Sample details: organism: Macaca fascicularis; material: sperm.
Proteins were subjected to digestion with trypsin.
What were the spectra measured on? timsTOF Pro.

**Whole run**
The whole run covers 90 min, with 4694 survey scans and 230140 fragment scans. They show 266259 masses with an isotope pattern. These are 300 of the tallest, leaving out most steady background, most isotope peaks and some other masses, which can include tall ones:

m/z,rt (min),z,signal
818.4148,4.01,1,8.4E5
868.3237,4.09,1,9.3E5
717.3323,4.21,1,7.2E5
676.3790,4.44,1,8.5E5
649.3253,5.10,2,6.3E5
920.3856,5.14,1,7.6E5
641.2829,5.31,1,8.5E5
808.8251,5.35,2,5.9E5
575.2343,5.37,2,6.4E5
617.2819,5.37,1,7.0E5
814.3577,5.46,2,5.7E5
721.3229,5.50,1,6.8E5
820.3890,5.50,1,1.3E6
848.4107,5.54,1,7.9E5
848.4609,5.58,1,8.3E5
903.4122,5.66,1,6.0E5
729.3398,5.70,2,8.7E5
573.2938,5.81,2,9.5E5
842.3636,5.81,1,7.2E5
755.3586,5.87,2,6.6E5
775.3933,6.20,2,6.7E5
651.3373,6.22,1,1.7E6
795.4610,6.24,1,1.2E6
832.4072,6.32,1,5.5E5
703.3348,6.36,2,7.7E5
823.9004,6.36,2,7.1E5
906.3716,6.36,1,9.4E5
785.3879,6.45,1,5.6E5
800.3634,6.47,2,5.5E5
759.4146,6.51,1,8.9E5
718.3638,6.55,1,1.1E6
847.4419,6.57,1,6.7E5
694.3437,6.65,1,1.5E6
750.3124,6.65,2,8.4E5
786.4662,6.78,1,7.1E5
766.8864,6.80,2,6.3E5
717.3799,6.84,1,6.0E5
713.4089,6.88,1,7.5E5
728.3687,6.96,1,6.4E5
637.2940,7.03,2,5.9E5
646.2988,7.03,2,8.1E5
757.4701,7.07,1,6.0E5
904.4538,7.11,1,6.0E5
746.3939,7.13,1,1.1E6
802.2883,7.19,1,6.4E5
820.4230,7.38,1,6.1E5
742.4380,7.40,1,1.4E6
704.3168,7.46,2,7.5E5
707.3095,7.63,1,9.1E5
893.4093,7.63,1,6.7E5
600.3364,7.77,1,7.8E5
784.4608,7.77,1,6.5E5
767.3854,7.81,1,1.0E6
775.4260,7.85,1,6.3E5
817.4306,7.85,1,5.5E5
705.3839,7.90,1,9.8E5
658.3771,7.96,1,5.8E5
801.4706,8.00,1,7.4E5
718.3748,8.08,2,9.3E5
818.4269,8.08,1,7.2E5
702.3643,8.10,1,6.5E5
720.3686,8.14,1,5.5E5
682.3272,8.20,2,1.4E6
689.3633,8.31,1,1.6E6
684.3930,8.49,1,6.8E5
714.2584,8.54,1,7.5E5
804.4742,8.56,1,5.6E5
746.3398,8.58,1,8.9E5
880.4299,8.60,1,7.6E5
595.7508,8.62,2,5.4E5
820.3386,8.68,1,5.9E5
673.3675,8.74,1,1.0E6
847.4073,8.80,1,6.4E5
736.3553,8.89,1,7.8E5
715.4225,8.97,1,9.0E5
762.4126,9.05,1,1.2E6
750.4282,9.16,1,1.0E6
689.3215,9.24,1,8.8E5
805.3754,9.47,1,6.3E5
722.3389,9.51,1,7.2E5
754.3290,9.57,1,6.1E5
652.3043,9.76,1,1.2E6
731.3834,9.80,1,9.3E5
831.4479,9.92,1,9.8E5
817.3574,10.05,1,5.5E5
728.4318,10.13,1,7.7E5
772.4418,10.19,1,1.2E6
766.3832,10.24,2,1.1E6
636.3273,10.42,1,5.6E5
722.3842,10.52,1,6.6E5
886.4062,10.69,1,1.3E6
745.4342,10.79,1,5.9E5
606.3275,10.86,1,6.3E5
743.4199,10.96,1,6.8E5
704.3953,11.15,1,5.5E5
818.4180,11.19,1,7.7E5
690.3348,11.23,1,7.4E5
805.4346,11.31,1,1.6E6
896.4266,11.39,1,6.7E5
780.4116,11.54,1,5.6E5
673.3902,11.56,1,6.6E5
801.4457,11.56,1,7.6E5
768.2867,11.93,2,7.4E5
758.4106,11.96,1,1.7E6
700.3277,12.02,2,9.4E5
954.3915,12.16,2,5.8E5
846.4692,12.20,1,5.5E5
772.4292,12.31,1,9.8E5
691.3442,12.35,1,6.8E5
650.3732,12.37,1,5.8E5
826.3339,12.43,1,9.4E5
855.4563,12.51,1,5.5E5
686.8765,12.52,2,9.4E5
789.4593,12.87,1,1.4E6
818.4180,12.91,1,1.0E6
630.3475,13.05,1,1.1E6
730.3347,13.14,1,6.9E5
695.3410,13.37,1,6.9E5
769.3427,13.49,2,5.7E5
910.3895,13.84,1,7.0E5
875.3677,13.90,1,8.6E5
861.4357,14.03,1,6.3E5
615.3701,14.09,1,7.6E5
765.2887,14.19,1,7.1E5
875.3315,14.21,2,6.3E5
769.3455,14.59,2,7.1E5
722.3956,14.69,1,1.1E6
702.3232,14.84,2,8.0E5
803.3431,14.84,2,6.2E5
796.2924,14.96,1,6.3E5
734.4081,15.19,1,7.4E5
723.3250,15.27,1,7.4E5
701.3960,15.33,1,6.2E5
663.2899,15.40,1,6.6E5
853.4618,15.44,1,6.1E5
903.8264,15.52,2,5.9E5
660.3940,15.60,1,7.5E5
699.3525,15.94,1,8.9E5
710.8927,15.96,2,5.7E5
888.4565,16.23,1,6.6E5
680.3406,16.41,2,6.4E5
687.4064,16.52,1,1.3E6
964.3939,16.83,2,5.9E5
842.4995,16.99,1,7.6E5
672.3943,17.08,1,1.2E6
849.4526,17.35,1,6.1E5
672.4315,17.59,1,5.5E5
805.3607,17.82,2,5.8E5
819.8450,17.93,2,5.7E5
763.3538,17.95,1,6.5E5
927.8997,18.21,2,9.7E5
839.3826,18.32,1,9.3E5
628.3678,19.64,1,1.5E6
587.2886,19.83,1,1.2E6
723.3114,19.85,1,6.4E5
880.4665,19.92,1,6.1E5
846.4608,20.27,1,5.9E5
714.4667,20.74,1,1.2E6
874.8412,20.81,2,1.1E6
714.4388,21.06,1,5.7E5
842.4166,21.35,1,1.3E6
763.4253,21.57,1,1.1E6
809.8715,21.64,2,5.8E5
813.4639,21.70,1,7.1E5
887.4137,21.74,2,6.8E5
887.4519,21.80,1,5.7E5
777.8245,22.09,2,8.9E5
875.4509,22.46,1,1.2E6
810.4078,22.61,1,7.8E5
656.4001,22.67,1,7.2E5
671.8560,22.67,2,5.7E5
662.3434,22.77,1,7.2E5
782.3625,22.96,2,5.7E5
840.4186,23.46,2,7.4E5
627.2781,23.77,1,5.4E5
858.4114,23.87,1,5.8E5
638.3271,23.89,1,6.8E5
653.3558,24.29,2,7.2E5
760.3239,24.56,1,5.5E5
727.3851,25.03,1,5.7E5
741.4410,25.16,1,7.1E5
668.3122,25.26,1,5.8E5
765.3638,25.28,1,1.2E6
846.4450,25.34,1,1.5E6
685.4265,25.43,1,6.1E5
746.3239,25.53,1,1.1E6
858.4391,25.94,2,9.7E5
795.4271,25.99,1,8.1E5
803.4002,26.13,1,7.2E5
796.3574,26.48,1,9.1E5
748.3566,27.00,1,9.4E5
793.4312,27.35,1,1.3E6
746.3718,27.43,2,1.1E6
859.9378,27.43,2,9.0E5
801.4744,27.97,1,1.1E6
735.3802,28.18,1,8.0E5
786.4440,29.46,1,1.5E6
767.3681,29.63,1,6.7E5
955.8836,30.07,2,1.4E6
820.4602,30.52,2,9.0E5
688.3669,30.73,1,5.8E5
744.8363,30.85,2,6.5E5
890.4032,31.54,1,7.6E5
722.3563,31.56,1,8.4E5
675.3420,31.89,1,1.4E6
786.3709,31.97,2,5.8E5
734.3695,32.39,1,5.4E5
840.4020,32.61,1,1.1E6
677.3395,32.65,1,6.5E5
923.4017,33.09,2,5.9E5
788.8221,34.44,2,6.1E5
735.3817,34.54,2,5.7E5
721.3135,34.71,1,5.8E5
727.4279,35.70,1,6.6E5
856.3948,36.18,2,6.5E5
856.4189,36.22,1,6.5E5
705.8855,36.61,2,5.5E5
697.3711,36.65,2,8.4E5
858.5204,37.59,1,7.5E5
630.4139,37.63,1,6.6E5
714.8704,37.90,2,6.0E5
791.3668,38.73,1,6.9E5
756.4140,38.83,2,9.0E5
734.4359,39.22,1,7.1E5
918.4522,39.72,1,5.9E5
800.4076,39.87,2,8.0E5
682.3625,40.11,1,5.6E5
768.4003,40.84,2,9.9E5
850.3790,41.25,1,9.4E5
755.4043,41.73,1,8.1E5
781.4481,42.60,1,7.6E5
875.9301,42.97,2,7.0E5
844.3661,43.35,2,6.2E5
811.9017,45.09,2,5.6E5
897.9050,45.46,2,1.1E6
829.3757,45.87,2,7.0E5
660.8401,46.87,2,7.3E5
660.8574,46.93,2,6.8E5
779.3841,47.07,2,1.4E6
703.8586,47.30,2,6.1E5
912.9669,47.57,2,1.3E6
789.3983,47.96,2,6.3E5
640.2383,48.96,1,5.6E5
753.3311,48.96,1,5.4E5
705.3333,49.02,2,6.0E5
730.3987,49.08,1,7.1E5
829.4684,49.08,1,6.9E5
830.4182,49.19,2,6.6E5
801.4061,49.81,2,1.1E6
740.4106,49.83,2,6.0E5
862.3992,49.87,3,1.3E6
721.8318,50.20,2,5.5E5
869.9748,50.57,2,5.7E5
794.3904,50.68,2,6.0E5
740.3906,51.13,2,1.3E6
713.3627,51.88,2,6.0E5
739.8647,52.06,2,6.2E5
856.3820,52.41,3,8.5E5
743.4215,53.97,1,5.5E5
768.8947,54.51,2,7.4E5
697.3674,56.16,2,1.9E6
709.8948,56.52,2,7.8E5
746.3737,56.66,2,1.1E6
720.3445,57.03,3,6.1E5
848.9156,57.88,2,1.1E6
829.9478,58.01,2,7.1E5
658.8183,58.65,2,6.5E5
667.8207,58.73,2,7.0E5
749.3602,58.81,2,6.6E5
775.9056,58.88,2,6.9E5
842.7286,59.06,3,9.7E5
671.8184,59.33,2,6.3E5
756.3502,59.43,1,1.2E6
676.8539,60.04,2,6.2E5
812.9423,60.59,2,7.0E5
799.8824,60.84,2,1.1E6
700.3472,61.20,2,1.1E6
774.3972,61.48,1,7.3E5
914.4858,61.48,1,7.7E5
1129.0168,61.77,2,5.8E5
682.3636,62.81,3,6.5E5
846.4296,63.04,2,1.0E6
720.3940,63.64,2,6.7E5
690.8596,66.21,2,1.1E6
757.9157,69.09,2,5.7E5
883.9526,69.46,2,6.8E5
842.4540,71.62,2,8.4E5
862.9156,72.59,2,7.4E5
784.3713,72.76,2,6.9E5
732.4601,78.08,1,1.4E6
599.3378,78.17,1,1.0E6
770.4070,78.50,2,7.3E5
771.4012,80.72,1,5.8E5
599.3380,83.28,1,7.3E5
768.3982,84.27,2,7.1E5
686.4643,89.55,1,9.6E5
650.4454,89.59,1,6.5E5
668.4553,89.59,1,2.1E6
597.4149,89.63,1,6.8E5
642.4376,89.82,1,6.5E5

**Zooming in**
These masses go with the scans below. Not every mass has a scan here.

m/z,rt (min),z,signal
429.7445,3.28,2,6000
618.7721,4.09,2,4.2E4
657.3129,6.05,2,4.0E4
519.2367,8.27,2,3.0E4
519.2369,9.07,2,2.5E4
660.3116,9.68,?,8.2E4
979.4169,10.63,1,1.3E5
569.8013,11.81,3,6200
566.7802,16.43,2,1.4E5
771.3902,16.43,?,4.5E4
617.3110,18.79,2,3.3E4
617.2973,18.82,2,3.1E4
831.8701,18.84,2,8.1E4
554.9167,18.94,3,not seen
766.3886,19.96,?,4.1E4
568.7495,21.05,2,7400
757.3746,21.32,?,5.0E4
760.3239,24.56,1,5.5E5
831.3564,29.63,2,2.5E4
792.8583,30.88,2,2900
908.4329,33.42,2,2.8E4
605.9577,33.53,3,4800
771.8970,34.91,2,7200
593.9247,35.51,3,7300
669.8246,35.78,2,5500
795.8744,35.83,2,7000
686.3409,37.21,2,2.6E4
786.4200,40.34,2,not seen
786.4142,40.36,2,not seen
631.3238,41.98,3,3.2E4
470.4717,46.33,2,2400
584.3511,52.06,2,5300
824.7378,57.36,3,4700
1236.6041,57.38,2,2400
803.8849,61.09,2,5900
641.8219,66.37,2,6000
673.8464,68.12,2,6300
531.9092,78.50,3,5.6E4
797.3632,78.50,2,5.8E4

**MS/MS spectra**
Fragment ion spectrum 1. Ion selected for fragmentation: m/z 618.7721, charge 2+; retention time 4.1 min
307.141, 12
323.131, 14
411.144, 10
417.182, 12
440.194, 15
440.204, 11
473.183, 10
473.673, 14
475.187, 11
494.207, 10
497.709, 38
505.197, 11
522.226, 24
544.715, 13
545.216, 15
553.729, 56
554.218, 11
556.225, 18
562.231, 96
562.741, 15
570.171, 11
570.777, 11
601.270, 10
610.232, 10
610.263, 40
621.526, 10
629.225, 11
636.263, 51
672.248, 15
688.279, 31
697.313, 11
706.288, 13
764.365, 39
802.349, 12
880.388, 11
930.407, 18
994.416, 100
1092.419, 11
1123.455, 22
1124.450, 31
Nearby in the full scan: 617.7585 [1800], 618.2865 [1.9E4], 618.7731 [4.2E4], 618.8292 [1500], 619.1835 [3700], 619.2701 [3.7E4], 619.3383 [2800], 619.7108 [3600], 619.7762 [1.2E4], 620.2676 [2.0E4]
Shortlist:
#1 IEDDKNSQC(cam)K: near certain, 99%
What each peak is: y2 307.141, y7(2+) 440.194, b4 473.183, y8(2+) 497.709, y4-NH3 505.197, y4 522.226, y9(2+) 562.231, p-NH3(2+) 610.263, b6-H2O 697.313, y6 764.365, b7 802.349, b8 930.407, y8 994.416, y9 1123.455

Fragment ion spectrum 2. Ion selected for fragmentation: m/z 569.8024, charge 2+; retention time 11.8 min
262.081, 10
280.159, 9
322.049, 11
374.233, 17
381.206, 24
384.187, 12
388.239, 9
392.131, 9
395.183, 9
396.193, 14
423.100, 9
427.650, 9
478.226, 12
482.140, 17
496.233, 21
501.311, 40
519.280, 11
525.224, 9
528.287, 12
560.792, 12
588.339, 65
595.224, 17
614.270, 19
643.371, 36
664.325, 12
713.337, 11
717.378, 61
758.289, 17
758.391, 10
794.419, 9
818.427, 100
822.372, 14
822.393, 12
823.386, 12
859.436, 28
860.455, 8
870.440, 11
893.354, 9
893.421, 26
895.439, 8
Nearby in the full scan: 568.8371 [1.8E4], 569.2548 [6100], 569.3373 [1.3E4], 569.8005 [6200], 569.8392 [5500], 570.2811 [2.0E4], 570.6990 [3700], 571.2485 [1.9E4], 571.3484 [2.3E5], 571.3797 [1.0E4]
Shortlist:
#1 T(-h2o)PVTDPATGAVK: very likely, 85%
What each peak is: b3 280.159, y4 374.233, b4 381.206, b5-H2O 478.226, b5 496.233, y11-H2O(2+) 519.280, y11(2+) 528.287, p-H2O(2+) 560.792, y7 643.371, b7 664.325, y8 758.391, b9 822.393, y9 859.436, b10 893.421

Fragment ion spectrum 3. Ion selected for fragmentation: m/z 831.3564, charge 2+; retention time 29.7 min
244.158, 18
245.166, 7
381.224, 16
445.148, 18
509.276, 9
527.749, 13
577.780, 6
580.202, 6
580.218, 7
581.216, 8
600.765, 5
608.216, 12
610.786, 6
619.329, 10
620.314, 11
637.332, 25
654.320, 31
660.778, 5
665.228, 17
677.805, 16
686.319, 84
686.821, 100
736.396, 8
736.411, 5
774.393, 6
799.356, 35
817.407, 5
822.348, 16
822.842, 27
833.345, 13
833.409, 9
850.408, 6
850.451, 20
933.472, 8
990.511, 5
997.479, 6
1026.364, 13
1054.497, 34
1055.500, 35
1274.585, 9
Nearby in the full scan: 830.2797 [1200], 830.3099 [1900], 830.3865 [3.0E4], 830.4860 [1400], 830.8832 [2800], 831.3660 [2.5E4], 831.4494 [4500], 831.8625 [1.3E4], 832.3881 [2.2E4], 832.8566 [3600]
Shortlist:
#1 C(pyrocam)FPGYGM(ox)NVQQHPK: likely, 75%
What each peak is: y2 244.158, y3 381.224, b4 445.148, y4 509.276, y9(2+) 527.749, a5 580.218, y10-NH3(2+) 600.765, b5 608.216, y5-NH3 620.314, y5 637.332, y12-CH4SO(2+) 654.320, b6 665.228, y12-NH3(2+) 677.805, y12(2+) 686.319, y12(2+) M+1 686.821, y6 736.411, p-CH4SO(2+) 799.356, p-H2O(2+) 822.348, p-NH3(2+) 822.842, y7-NH3 833.409, y7 850.451, y8 997.479, y9 1054.497, y9 M+1 1055.500, y11 1274.585

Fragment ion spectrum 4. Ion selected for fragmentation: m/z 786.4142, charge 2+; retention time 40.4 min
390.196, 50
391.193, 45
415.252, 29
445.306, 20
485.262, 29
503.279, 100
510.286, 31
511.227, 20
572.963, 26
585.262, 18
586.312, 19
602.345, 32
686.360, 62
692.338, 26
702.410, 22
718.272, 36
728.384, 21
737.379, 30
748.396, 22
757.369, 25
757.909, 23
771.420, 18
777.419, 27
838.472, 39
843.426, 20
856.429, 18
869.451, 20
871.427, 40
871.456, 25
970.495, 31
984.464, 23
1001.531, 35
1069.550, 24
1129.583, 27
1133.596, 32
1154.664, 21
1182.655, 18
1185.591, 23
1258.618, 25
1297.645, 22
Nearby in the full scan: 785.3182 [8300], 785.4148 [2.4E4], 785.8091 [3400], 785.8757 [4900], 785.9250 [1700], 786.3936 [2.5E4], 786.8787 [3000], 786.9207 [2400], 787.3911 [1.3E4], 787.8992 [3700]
Shortlist:
#1 SLLEQYHVVLDQK: near certain, 99%
What each peak is: y3 390.196, y4-H2O 485.262, y4 503.279, y5 602.345, y11(2+) 686.360, p-H2O(2+) 777.419, y7 838.472, a7 843.426, b7 871.427, b8 970.495, y8 1001.531, b9 1069.550, y9 1129.583, b10 1182.655, y10 1258.618, b11 1297.645

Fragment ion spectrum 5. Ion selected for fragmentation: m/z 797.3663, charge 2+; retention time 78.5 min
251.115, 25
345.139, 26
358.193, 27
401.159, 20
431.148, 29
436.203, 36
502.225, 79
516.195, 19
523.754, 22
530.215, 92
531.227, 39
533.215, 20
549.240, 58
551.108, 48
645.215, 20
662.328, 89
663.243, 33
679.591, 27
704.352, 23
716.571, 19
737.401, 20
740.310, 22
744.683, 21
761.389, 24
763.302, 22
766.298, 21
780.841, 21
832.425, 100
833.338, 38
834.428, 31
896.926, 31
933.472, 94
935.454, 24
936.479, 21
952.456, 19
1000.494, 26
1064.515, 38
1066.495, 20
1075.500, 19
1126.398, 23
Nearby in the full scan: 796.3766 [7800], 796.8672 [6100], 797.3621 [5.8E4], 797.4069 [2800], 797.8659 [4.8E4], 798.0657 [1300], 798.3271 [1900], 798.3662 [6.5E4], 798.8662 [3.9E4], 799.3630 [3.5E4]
Shortlist:
#1 VEDWMTAVLNEMR: near certain, 99%
What each peak is: a4 502.225, y9-H2O(2+) 523.754, b4 530.215, y4-H2O 531.227, y4 549.240, y5 662.328, y6 761.389, y7 832.425, b7 833.338, y8 933.472, y9 1064.515

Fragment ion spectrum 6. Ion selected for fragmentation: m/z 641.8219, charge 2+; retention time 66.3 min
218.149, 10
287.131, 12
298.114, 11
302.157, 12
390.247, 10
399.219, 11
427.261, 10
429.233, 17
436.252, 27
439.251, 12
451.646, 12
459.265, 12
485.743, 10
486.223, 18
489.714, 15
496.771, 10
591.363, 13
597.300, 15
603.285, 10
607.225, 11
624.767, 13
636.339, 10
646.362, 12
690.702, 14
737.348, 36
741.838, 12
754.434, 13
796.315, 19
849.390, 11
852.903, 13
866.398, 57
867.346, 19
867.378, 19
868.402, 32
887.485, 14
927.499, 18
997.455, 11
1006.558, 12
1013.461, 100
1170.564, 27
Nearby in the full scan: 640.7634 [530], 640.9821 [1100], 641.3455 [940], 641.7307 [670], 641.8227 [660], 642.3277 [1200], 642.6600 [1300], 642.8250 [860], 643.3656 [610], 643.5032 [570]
Shortlist:
#1 LGVFEWDAFAK: toss-up, 50%
#2 IGVFEWDAFAK: toss-up, 50%
I/L variants: identical fragment masses.
What each peak is (top candidate): y2 218.149, y4 436.252, y6 737.348, y7 866.398, y8 1013.461

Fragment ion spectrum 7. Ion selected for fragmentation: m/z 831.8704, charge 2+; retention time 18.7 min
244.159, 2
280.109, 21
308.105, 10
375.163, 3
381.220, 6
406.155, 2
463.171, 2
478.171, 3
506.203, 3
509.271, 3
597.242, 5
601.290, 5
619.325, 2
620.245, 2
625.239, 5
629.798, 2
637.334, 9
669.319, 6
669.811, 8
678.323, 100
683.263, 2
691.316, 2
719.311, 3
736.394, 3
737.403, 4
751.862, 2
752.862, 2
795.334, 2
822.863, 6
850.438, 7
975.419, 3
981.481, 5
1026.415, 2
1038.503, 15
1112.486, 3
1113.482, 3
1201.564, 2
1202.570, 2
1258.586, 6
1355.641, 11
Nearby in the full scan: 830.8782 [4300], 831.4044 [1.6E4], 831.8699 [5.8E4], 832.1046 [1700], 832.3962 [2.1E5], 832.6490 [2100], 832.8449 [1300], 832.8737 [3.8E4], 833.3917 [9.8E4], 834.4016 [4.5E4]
Shortlist:
#1 C(cam)FPGYGMNVQQHPK: near certain, 99%
What each peak is: y2 244.159, a2 280.109, b2 308.105, internal PGYG 375.163, y3 381.220, internal PGYGM 506.203, y4 509.271, a5 597.242, y10(2+) 601.290, internal PGYGMN 620.245, b5 625.239, y11(2+) 629.798, y5 637.334, y12-NH3(2+) 669.811, y12(2+) 678.323, y6 736.394, y13(2+) 751.862, p-H2O(2+) 822.863, y7 850.438, y8 981.481, b9 1026.415, y9 1038.503, y10 1201.564, y10 M+1 1202.570, y11 1258.586, y12 1355.641

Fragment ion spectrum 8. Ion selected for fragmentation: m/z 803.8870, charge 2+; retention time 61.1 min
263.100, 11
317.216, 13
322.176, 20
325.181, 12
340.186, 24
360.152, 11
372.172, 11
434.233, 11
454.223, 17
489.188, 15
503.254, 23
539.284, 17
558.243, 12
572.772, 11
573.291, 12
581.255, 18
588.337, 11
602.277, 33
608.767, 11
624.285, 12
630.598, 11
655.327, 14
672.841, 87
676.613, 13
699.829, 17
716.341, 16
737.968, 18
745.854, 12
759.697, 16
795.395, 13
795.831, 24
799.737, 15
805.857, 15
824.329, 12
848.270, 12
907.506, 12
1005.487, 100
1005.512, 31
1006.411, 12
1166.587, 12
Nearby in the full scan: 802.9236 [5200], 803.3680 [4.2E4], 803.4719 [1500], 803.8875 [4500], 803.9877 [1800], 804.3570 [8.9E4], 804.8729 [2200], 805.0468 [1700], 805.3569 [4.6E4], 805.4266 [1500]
Shortlist: not identified

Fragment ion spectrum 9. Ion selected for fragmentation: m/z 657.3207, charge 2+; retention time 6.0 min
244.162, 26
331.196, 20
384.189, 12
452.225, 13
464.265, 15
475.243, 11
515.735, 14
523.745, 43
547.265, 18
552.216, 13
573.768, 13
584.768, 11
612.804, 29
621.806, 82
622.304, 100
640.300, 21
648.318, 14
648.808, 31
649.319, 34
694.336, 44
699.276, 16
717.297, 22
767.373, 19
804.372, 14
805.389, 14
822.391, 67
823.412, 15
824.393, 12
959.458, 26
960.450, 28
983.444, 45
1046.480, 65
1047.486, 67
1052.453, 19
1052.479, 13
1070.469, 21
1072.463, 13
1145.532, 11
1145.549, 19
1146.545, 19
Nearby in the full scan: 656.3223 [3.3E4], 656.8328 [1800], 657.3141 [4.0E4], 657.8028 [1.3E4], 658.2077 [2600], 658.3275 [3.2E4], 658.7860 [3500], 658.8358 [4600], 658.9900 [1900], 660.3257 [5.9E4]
Shortlist:
#1 APVSHQFSESPK: near certain, 99%
What each peak is: y2 244.162, y3 331.196, b7(2+) 384.189, y9(2+) 523.745, y5 547.265, y11-H2O(2+) 612.804, y11(2+) 621.806, y11(2+) M+1 622.304, p-H2O(2+) 648.318, p-NH3(2+) 648.808, y6 694.336, b7 767.373, y7-H2O 804.372, y7 822.391, y8 959.458, b9 983.444, y9 1046.480, y9 M+1 1047.486, b10-H2O 1052.479, b10 1070.469, y10 1145.549, y10 M+1 1146.545

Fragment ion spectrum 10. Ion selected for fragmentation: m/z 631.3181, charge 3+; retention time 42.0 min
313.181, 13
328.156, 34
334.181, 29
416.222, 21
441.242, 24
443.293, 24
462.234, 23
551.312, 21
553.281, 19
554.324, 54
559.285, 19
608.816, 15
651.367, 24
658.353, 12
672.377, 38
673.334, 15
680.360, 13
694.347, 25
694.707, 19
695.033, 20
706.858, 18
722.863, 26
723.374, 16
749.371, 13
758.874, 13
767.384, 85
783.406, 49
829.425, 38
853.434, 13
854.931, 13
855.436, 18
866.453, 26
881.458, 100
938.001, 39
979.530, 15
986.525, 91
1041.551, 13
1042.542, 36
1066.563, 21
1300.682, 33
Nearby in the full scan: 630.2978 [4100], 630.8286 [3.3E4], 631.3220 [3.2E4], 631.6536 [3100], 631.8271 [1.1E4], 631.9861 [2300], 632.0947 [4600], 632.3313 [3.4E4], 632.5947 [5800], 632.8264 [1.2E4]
Shortlist:
#1 SFGGVVEVGAHWIHGPSR: very likely, 90%
What each peak is: y4 416.222, y5 553.281, y10(2+) 559.285, y11(2+) 608.816, y12(2+) 673.334, y13(2+) 722.863, b15(2+) 767.384, y16(2+) 829.425, y9-H2O 1042.542
Probably mixed in: LLAQQPLPVHQPHSLVSEGFTVK/4 at m/z 632.10, with y5 551.312, b5 554.324, y6 680.360, y8 866.453, y12 1300.682

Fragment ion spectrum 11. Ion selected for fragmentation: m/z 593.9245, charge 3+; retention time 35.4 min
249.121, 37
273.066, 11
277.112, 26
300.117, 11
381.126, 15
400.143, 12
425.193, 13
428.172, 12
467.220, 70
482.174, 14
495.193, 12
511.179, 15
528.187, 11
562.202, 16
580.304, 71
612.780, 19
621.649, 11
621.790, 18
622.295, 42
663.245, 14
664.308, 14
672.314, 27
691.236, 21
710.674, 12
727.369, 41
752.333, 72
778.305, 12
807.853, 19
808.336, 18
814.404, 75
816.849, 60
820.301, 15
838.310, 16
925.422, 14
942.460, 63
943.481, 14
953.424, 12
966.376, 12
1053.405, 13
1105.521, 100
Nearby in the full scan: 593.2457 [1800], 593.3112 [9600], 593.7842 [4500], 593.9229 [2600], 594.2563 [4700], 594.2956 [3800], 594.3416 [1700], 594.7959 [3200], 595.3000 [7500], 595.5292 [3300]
Shortlist:
#1 FEC(cam)THYQSFLEYR: near certain, 99%
What each peak is: a2 249.121, b2 277.112, y3 467.220, internal C(cam)THY 562.202, y4 580.304, y9-H2O(2+) 612.780, y9(2+) 621.790, y10(2+) 672.314, y5 727.369, y11(2+) 752.333, y12-H2O(2+) 807.853, y12-NH3(2+) 808.336, y6 814.404, y12(2+) 816.849, b6-H2O 820.301, b6 838.310, y7-NH3 925.422, y7 942.460, b7 966.376, b8 1053.405, y8 1105.521

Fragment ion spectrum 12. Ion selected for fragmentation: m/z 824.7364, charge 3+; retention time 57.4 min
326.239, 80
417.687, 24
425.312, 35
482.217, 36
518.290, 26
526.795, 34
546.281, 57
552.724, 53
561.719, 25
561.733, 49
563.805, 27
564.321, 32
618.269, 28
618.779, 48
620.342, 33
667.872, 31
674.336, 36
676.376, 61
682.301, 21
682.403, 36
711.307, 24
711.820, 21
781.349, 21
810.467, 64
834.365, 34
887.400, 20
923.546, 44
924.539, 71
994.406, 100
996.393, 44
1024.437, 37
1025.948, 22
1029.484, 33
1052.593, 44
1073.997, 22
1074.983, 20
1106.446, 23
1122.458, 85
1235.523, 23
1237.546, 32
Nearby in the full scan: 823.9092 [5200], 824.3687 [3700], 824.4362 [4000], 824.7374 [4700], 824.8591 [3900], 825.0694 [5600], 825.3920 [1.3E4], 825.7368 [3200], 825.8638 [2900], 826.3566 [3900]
Shortlist:
#1 LLVVQEQLEGQLQC(cam)C(cam)QEELR: near certain, 99%
What each peak is: b3 326.239, y6(2+) 417.687, b4 425.312, y4 546.281, y8-H2O(2+) 552.724, y8(2+) 561.733, y9(2+) 618.269, y5 674.336, y10(2+) 682.301, b6 682.403, b7 810.467, y6 834.365, y14-NH3(2+) 887.400, b8 923.546, y7 994.406, y16(2+) 1024.437, b9 1052.593, y17(2+) 1073.997, y8 1122.458, y9 1235.523

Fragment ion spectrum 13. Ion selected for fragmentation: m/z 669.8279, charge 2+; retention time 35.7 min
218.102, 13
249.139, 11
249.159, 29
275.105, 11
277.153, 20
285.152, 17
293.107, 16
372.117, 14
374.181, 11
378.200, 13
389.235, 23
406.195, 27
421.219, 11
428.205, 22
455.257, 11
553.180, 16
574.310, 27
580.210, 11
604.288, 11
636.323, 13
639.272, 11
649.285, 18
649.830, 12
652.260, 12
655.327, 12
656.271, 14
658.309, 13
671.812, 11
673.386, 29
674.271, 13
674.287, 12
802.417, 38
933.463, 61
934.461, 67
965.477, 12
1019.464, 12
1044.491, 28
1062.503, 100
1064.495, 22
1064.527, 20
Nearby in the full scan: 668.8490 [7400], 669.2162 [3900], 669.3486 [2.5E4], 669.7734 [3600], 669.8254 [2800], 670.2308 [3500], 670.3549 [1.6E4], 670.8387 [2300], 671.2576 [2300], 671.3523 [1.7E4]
Shortlist:
#1 IYEMEVNALEK: near certain, 99%
What each peak is: a2 249.159, b2 277.153, internal VNA 285.152, a3 378.200, y3 389.235, b3 406.195, y5 574.310, y10-H2O(2+) 604.288, y6 673.386, y7 802.417, y8 933.463, y8 M+1 934.461, y9-H2O 1044.491, y9 1062.503

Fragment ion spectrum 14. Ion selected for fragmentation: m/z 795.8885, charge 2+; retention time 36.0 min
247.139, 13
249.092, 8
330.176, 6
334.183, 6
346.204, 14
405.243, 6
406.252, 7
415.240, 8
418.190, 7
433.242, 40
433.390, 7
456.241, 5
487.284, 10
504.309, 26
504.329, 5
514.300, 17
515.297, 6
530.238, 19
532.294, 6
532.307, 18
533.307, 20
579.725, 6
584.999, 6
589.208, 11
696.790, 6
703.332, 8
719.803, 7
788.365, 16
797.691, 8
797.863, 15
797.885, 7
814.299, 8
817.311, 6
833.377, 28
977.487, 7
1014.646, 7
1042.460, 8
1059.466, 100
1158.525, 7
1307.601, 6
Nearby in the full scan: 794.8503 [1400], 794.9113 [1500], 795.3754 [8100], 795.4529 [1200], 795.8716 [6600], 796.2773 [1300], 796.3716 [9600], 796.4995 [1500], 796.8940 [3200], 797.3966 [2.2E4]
Shortlist:
#1 SVVFVPEPC(cam)SQDVK: toss-up, 60%
What each peak is: internal VF 247.139, a4 405.243, b4 433.242, b5-H2O 514.300, y9(2+) 530.238, b5 532.307, y7 833.377, y9 1059.466, y10 1158.525

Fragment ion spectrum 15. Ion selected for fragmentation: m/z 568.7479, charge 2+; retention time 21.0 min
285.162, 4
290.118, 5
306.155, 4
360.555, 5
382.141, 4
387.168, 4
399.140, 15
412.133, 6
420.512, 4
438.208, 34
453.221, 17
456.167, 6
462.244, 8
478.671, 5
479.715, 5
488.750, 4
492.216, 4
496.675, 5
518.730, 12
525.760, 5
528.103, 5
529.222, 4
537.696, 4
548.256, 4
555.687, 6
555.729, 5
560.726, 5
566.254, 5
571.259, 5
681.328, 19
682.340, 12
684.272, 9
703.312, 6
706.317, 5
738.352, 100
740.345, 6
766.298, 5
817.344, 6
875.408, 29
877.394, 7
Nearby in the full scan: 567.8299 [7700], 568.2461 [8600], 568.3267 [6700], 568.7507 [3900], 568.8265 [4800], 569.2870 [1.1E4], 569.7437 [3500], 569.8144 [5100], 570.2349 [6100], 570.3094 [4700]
Shortlist:
#1 TC(cam)HGIDFMR: near certain, 99%
What each peak is: y2 306.155, b3 399.140, y7(2+) 438.208, y3 453.221, b4 456.167, y5 681.328, b6 684.272, y6 738.352, y7 875.408

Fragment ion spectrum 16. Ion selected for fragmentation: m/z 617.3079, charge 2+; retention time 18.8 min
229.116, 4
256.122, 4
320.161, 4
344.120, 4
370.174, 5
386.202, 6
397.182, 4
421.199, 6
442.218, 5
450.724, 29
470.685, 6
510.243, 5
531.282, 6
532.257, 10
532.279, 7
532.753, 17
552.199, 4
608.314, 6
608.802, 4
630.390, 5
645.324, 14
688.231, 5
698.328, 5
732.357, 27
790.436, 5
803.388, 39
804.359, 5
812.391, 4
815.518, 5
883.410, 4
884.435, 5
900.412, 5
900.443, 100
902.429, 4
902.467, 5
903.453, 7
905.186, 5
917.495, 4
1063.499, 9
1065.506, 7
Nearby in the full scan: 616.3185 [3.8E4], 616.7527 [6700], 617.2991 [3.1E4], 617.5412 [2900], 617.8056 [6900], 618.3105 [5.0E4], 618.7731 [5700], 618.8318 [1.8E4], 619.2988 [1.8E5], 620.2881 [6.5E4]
Shortlist:
#1 GIYPASNQLDR: near certain, 99%
What each peak is: internal LD 229.116, y3-NH3 386.202, y8-NH3(2+) 442.218, y8(2+) 450.724, y4 531.282, y9(2+) 532.257, p-NH3(2+) 608.802, y5 645.324, y6 732.357, y7 803.388, y8-NH3 883.410, y8 900.443, y9 1063.499

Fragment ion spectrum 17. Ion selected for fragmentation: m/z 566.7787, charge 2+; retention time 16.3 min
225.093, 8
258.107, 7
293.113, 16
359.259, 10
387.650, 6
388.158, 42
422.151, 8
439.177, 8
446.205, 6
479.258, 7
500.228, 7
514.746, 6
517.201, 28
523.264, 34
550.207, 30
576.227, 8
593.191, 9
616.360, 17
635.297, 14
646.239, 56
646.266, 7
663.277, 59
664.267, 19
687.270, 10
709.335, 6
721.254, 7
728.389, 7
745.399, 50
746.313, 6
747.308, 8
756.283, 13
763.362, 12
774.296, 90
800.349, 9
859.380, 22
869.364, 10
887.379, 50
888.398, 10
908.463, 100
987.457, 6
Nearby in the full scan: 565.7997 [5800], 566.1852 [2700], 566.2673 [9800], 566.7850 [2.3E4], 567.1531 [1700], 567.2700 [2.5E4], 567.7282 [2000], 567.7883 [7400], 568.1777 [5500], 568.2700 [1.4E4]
Shortlist:
#1 SHYEEQLVK: near certain, 99%
What each peak is: b2 225.093, internal EQ 258.107, y3 359.259, b6(2+) 387.650, b3 388.158, internal YEE 422.151, internal EEQL 500.228, y8-NH3(2+) 514.746, b4 517.201, y8(2+) 523.264, internal YEEQ 550.207, y5 616.360, b5 646.239, y6 745.399, b6-H2O 756.283, b6 774.296, a7 859.380, b7-H2O 869.364, b7 887.379, y7 908.463

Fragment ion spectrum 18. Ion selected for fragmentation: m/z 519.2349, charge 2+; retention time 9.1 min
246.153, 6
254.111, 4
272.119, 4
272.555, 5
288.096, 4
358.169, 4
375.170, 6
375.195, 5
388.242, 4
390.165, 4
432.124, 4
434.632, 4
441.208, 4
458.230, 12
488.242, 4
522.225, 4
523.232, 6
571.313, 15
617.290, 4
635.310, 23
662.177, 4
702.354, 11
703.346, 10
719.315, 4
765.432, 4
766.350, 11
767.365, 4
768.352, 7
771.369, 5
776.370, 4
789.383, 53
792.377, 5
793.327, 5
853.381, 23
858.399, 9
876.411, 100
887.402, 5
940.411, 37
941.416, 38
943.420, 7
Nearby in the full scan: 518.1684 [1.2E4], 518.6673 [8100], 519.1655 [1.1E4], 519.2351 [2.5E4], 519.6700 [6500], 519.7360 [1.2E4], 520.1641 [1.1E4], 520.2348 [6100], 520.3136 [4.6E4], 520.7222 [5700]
Shortlist:
#1 PSSMLM(ox)EAR: near certain, 99%
What each peak is: y2 246.153, b3-H2O 254.111, b3 272.119, y3-NH3 358.169, y3 375.195, internal LM(ox)E 390.165, y4-CH4SO 458.230, y4 522.225, y5-CH4SO 571.313, y5 635.310, y6-CH4SO 702.354, y6 766.350, y7-CH4SO 789.383, y7 853.381, y8-CH4SO 876.411, y8 940.411, y8 M+1 941.416

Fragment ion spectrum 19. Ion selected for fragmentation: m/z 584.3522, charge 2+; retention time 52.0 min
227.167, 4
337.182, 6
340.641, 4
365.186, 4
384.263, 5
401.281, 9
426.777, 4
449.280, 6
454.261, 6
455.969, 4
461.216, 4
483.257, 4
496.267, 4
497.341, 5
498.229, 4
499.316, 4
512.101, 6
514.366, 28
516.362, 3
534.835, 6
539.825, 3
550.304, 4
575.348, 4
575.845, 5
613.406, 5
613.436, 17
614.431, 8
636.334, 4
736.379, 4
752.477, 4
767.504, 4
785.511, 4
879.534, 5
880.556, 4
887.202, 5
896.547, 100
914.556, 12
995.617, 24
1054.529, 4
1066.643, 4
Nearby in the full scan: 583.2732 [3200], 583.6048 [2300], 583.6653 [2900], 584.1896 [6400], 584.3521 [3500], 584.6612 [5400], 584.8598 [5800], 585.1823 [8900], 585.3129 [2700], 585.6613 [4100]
Shortlist: unassigned

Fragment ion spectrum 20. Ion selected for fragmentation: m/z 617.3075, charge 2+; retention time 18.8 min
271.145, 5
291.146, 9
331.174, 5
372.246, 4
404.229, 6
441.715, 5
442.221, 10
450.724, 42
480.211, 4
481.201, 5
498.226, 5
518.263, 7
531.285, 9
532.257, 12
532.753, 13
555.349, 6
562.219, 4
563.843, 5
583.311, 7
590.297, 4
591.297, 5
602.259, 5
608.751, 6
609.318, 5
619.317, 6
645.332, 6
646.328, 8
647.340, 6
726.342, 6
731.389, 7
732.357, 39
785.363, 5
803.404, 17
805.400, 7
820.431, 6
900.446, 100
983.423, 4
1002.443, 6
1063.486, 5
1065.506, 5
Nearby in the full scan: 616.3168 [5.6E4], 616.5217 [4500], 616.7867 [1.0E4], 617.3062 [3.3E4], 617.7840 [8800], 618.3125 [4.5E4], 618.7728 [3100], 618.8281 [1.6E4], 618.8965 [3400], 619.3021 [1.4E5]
Same precursor as scan 16 and at about the same time. Recurring here: that scan's y4, y5, y6, y8, y8(2+) and y9(2+).
Shortlist:
#1 GIYPASNQLDR: near certain, 99%
What each peak is: y8(2+) 450.724, internal PASNQ 498.226, y4 531.285, y9(2+) 532.257, y5 645.332, y6 732.357, y8 900.446

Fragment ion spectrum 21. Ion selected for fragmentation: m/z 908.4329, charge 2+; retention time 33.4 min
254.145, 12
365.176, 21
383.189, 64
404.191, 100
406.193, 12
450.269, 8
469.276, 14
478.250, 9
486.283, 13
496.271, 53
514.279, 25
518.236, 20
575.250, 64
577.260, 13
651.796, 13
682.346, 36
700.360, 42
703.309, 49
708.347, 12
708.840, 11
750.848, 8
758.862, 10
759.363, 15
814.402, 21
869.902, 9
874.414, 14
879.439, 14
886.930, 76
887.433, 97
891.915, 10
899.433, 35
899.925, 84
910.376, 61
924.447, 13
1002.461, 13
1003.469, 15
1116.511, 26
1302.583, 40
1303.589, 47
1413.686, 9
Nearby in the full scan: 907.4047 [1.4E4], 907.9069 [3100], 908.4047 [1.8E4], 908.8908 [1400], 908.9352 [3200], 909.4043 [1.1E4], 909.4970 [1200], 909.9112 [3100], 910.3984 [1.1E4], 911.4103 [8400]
Shortlist:
#1 EGLTIWNQK(carb)QGNPC(cam)K: very likely, 90%
What each peak is: b4-H2O 383.189, y3 404.191, a5 486.283, b5-H2O 496.271, b5 514.279, y4 518.236, y5 575.250, y10(2+) 651.796, b6-H2O 682.346, b6 700.360, y6 703.309, y11(2+) 708.347, y12(2+) 758.862, y12(2+) M+1 759.363, b7 814.402, y7 874.414, p-H2O(2+) 899.433, p-NH3(2+) 899.925, b8-H2O 924.447, y8 1002.461, y8 M+1 1003.469, y9 1116.511, y10 1302.583, y10 M+1 1303.589

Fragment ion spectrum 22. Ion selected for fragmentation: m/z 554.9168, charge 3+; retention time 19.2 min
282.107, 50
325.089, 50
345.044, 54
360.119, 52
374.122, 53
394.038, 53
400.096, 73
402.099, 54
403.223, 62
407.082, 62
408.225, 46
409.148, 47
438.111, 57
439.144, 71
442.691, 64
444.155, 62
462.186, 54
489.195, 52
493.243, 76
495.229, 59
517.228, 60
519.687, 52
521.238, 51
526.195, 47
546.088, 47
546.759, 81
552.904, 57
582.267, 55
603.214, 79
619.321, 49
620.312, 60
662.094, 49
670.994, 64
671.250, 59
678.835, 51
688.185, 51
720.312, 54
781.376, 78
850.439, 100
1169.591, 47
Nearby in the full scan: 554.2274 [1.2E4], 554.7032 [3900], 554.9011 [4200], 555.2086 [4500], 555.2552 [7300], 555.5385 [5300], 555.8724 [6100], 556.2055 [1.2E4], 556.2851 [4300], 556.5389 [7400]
Shortlist:
#1 C(cam)FPGYGMNVQQHPK: toss-up, 60%
What each peak is: b4 462.186, y5-NH3 620.312, y7 850.439

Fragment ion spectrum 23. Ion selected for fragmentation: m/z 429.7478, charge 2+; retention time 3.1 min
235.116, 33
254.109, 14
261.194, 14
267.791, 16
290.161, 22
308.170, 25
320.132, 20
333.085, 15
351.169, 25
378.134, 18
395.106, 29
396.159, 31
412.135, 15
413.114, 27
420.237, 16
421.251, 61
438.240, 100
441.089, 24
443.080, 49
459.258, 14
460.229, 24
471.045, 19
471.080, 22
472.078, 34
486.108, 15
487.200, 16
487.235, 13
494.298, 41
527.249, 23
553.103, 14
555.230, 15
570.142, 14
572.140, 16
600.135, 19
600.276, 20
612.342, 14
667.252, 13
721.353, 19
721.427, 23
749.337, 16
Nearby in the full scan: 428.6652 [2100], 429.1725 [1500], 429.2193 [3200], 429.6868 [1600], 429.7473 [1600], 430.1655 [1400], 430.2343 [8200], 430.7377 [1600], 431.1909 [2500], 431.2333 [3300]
Shortlist: no confident match

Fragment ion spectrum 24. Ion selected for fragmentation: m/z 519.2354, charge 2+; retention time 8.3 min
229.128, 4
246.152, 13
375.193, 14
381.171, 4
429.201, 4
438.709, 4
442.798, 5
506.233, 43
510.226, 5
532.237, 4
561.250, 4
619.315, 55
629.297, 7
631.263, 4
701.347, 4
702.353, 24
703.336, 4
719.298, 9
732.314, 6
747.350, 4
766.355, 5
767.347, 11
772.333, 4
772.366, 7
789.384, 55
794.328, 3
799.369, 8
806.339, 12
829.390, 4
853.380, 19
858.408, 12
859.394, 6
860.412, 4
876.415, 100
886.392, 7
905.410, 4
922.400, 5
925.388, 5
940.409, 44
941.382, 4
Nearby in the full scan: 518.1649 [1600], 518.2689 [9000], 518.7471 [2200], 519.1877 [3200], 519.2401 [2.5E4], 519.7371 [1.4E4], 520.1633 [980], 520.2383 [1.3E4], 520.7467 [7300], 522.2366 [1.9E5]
Same precursor as scan 18. A modification may sit on another residue here, which would move the fragments between the two sites. Shared peaks include that scan's y2, y3, y6, y7 and y8.
Shortlist:
#1 PSSM(ox)LMEAR: near certain, 99%
What each peak is: y2-NH3 229.128, y2 246.152, y3 375.193, y4 506.233, p-H2O(2+) 510.226, b5 532.237, y5 619.315, y6-CH4SO 702.353, y6 766.355, y7-CH4SO 789.384, y7 853.380, y8-CH4SO 876.415, y8-H2O 922.400, y8 940.409

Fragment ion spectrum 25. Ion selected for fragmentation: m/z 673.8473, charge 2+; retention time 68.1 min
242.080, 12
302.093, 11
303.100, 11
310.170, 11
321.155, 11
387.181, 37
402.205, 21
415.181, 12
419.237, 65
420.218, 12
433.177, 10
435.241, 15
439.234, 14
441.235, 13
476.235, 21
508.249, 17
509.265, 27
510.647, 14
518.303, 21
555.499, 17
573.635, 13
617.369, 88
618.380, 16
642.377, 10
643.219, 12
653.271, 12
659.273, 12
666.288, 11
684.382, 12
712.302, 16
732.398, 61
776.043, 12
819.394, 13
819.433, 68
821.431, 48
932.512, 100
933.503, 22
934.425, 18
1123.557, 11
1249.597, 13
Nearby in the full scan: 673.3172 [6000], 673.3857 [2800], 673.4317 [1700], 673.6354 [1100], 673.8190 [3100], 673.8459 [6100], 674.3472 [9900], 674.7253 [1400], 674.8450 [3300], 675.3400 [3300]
Shortlist:
#1 DEGLLSDVVPFR: near certain, 99%
What each peak is: b3 302.093, y3-NH3 402.205, b4 415.181, y3 419.237, y4 518.303, y5 617.369, b7-H2O 712.302, y6 732.398, y7 819.433, y8 932.512

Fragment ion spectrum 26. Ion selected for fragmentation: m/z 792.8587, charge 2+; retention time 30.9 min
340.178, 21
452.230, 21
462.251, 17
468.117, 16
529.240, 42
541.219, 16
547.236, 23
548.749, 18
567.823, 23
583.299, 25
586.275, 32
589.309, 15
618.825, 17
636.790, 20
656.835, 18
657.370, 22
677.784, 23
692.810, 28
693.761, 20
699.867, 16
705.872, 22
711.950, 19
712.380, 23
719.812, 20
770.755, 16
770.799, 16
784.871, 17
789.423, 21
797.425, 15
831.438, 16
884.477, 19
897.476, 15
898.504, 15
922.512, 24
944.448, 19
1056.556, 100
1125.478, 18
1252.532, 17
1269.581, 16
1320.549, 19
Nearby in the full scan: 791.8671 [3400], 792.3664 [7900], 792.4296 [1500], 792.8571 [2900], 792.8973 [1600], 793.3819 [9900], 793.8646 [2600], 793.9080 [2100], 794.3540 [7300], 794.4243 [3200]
Shortlist:
#1 SLDKEEQYMQWK: toss-up, 55%
What each peak is: y10(2+) 692.810, b11(2+) 719.812, b10 1252.532, y9 1269.581

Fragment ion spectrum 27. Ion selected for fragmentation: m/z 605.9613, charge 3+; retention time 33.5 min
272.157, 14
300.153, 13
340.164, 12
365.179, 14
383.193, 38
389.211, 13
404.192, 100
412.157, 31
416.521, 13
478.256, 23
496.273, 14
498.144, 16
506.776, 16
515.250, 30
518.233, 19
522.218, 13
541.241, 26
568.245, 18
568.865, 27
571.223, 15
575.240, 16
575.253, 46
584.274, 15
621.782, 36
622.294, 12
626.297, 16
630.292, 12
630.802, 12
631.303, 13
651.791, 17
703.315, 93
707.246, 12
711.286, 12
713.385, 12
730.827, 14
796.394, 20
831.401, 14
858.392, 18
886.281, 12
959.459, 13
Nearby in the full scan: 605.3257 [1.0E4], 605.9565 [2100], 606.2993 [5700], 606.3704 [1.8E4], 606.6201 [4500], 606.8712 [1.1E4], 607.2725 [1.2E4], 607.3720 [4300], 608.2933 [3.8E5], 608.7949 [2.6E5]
The same neutral mass and time as scan 21, whose y3, y4, y5, y6 and y10(2+) recur. So it is probably the same peptide, though this scan can't settle it alone.
Shortlist: no confident match

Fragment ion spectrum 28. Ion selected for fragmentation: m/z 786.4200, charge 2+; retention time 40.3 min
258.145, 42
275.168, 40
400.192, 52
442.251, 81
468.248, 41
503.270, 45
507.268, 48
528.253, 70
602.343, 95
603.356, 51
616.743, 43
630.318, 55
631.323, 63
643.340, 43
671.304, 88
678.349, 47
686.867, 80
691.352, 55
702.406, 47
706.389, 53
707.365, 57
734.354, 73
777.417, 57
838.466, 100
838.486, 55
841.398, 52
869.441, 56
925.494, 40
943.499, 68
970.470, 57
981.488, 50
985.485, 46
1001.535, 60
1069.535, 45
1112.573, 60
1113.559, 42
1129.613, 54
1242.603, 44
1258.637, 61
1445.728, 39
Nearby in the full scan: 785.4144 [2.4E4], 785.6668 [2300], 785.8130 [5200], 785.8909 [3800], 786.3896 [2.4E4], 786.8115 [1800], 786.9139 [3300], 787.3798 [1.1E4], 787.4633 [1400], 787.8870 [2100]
Same precursor as scan 4 and at about the same time. The peaks in common include scan 4's y5, y7, y8 and y10.
Shortlist:
#1 SLLEQYHVVLDQK: near certain, 99%
What each peak is: y2-NH3 258.145, y2 275.168, internal QYHV 528.253, y5 602.343, b6 734.354, p-H2O(2+) 777.417, y7 838.486, y8 1001.535, y9-NH3 1112.573, y9 1129.613, y10 1258.637

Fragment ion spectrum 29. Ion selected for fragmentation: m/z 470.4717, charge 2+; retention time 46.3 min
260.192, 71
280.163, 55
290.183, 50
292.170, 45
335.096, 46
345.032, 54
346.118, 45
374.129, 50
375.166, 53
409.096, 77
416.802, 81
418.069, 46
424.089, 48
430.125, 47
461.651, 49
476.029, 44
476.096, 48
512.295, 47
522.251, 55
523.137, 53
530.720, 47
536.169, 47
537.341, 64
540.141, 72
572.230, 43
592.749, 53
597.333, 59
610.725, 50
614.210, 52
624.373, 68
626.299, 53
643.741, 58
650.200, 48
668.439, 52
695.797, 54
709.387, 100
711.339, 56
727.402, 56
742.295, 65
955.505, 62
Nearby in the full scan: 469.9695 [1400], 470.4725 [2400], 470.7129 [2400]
Shortlist: no reliable match

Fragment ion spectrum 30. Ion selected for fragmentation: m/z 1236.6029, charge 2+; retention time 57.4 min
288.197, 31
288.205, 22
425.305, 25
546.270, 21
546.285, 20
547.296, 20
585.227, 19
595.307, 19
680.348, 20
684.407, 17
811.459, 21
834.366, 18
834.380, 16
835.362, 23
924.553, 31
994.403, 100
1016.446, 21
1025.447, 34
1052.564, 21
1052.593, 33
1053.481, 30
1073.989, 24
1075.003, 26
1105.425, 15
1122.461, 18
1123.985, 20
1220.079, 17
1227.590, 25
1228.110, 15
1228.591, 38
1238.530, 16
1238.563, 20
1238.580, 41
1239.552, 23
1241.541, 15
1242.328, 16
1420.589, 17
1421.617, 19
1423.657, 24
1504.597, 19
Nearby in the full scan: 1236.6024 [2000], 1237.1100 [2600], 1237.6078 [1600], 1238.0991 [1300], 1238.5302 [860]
Same neutral mass as scan 12, in a different charge state and at about the same time. The peaks in common include that scan's b9, y4, y6, y7, y8 and y17(2+).
Shortlist:
#1 LLVVQEQLEGQLQC(cam)C(cam)QEELR: very likely, 90%
What each peak is: y4 546.285, y6 834.380, y7 994.403, b9 1052.593, y17(2+) 1073.989, y8-NH3 1105.425, y8 1122.461

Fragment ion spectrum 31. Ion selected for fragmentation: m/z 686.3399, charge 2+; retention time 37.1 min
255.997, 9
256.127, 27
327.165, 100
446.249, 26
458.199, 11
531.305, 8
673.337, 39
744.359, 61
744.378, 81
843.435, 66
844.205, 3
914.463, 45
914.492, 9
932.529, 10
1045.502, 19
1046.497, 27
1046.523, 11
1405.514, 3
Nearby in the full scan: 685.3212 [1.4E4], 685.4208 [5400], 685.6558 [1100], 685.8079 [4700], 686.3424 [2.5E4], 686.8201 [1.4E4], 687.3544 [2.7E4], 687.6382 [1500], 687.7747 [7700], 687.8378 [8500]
Shortlist:
#1 (ac)-AAAAMAVAGGGGAGAAR: very likely, 90%
What each peak is: b3 256.127, b4 327.165, b5 458.199, y9 673.337, y10 744.378, y11 843.435, y12 914.492, y13 1045.502

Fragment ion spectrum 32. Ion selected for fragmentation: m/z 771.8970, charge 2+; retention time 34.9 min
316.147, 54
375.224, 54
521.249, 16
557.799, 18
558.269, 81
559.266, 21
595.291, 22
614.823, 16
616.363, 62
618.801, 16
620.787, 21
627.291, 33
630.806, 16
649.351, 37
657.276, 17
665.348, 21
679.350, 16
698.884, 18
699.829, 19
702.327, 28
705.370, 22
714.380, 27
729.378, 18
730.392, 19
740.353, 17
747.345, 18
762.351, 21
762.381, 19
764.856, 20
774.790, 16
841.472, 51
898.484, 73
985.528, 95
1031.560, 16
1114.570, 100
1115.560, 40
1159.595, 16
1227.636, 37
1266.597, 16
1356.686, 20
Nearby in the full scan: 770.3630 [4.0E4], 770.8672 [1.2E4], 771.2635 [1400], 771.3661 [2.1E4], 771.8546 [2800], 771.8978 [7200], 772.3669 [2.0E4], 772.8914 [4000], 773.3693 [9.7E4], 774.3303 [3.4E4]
Shortlist:
#1 SVELESGPQLQDIK: near certain, 99%
What each peak is: b3 316.147, y3 375.224, y10(2+) 557.799, b5 558.269, y5 616.363, b6-H2O 627.291, b7 702.327, y7 841.472, y8 898.484, y9 985.528, y10 1114.570, y11 1227.636, b12-NH3 1266.597, y12 1356.686

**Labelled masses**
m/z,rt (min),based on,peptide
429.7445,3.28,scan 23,no label
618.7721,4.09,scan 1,IEDDKNSQC(cam)K
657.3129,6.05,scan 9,APVSHQFSESPK
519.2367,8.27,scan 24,PSSM(ox)LMEAR
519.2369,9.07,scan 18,PSSMLM(ox)EAR
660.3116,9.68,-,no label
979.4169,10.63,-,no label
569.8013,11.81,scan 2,T(-h2o)PVTDPATGAVK
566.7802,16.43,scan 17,SHYEEQLVK
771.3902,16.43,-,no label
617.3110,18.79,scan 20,GIYPASNQLDR
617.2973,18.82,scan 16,GIYPASNQLDR
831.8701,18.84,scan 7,C(cam)FPGYGMNVQQHPK
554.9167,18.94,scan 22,C(cam)FPGYGMNVQQHPK (uncertain)
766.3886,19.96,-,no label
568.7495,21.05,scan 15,TC(cam)HGIDFMR
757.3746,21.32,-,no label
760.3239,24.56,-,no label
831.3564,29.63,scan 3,C(pyrocam)FPGYGM(ox)NVQQHPK (uncertain)
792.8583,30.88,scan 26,SLDKEEQYMQWK (uncertain)
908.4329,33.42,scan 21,EGLTIWNQK(carb)QGNPC(cam)K
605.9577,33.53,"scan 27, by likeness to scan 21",EGLTIWNQK(carb)QGNPC(cam)K
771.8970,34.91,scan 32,SVELESGPQLQDIK
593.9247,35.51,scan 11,FEC(cam)THYQSFLEYR
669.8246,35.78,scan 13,IYEMEVNALEK
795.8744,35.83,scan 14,SVVFVPEPC(cam)SQDVK (uncertain)
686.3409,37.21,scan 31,(ac)-AAAAMAVAGGGGAGAAR
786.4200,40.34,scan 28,SLLEQYHVVLDQK
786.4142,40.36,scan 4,SLLEQYHVVLDQK
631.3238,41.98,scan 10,SFGGVVEVGAHWIHGPSR
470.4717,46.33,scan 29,no label
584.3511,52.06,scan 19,no label
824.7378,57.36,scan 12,LLVVQEQLEGQLQC(cam)C(cam)QEELR
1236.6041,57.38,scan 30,LLVVQEQLEGQLQC(cam)C(cam)QEELR
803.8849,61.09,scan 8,no label
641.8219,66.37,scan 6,LGVFEWDAFAK (I or L uncertain)
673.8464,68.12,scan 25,DEGLLSDVVPFR
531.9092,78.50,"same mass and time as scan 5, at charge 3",VEDWMTAVLNEMR
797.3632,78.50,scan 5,VEDWMTAVLNEMR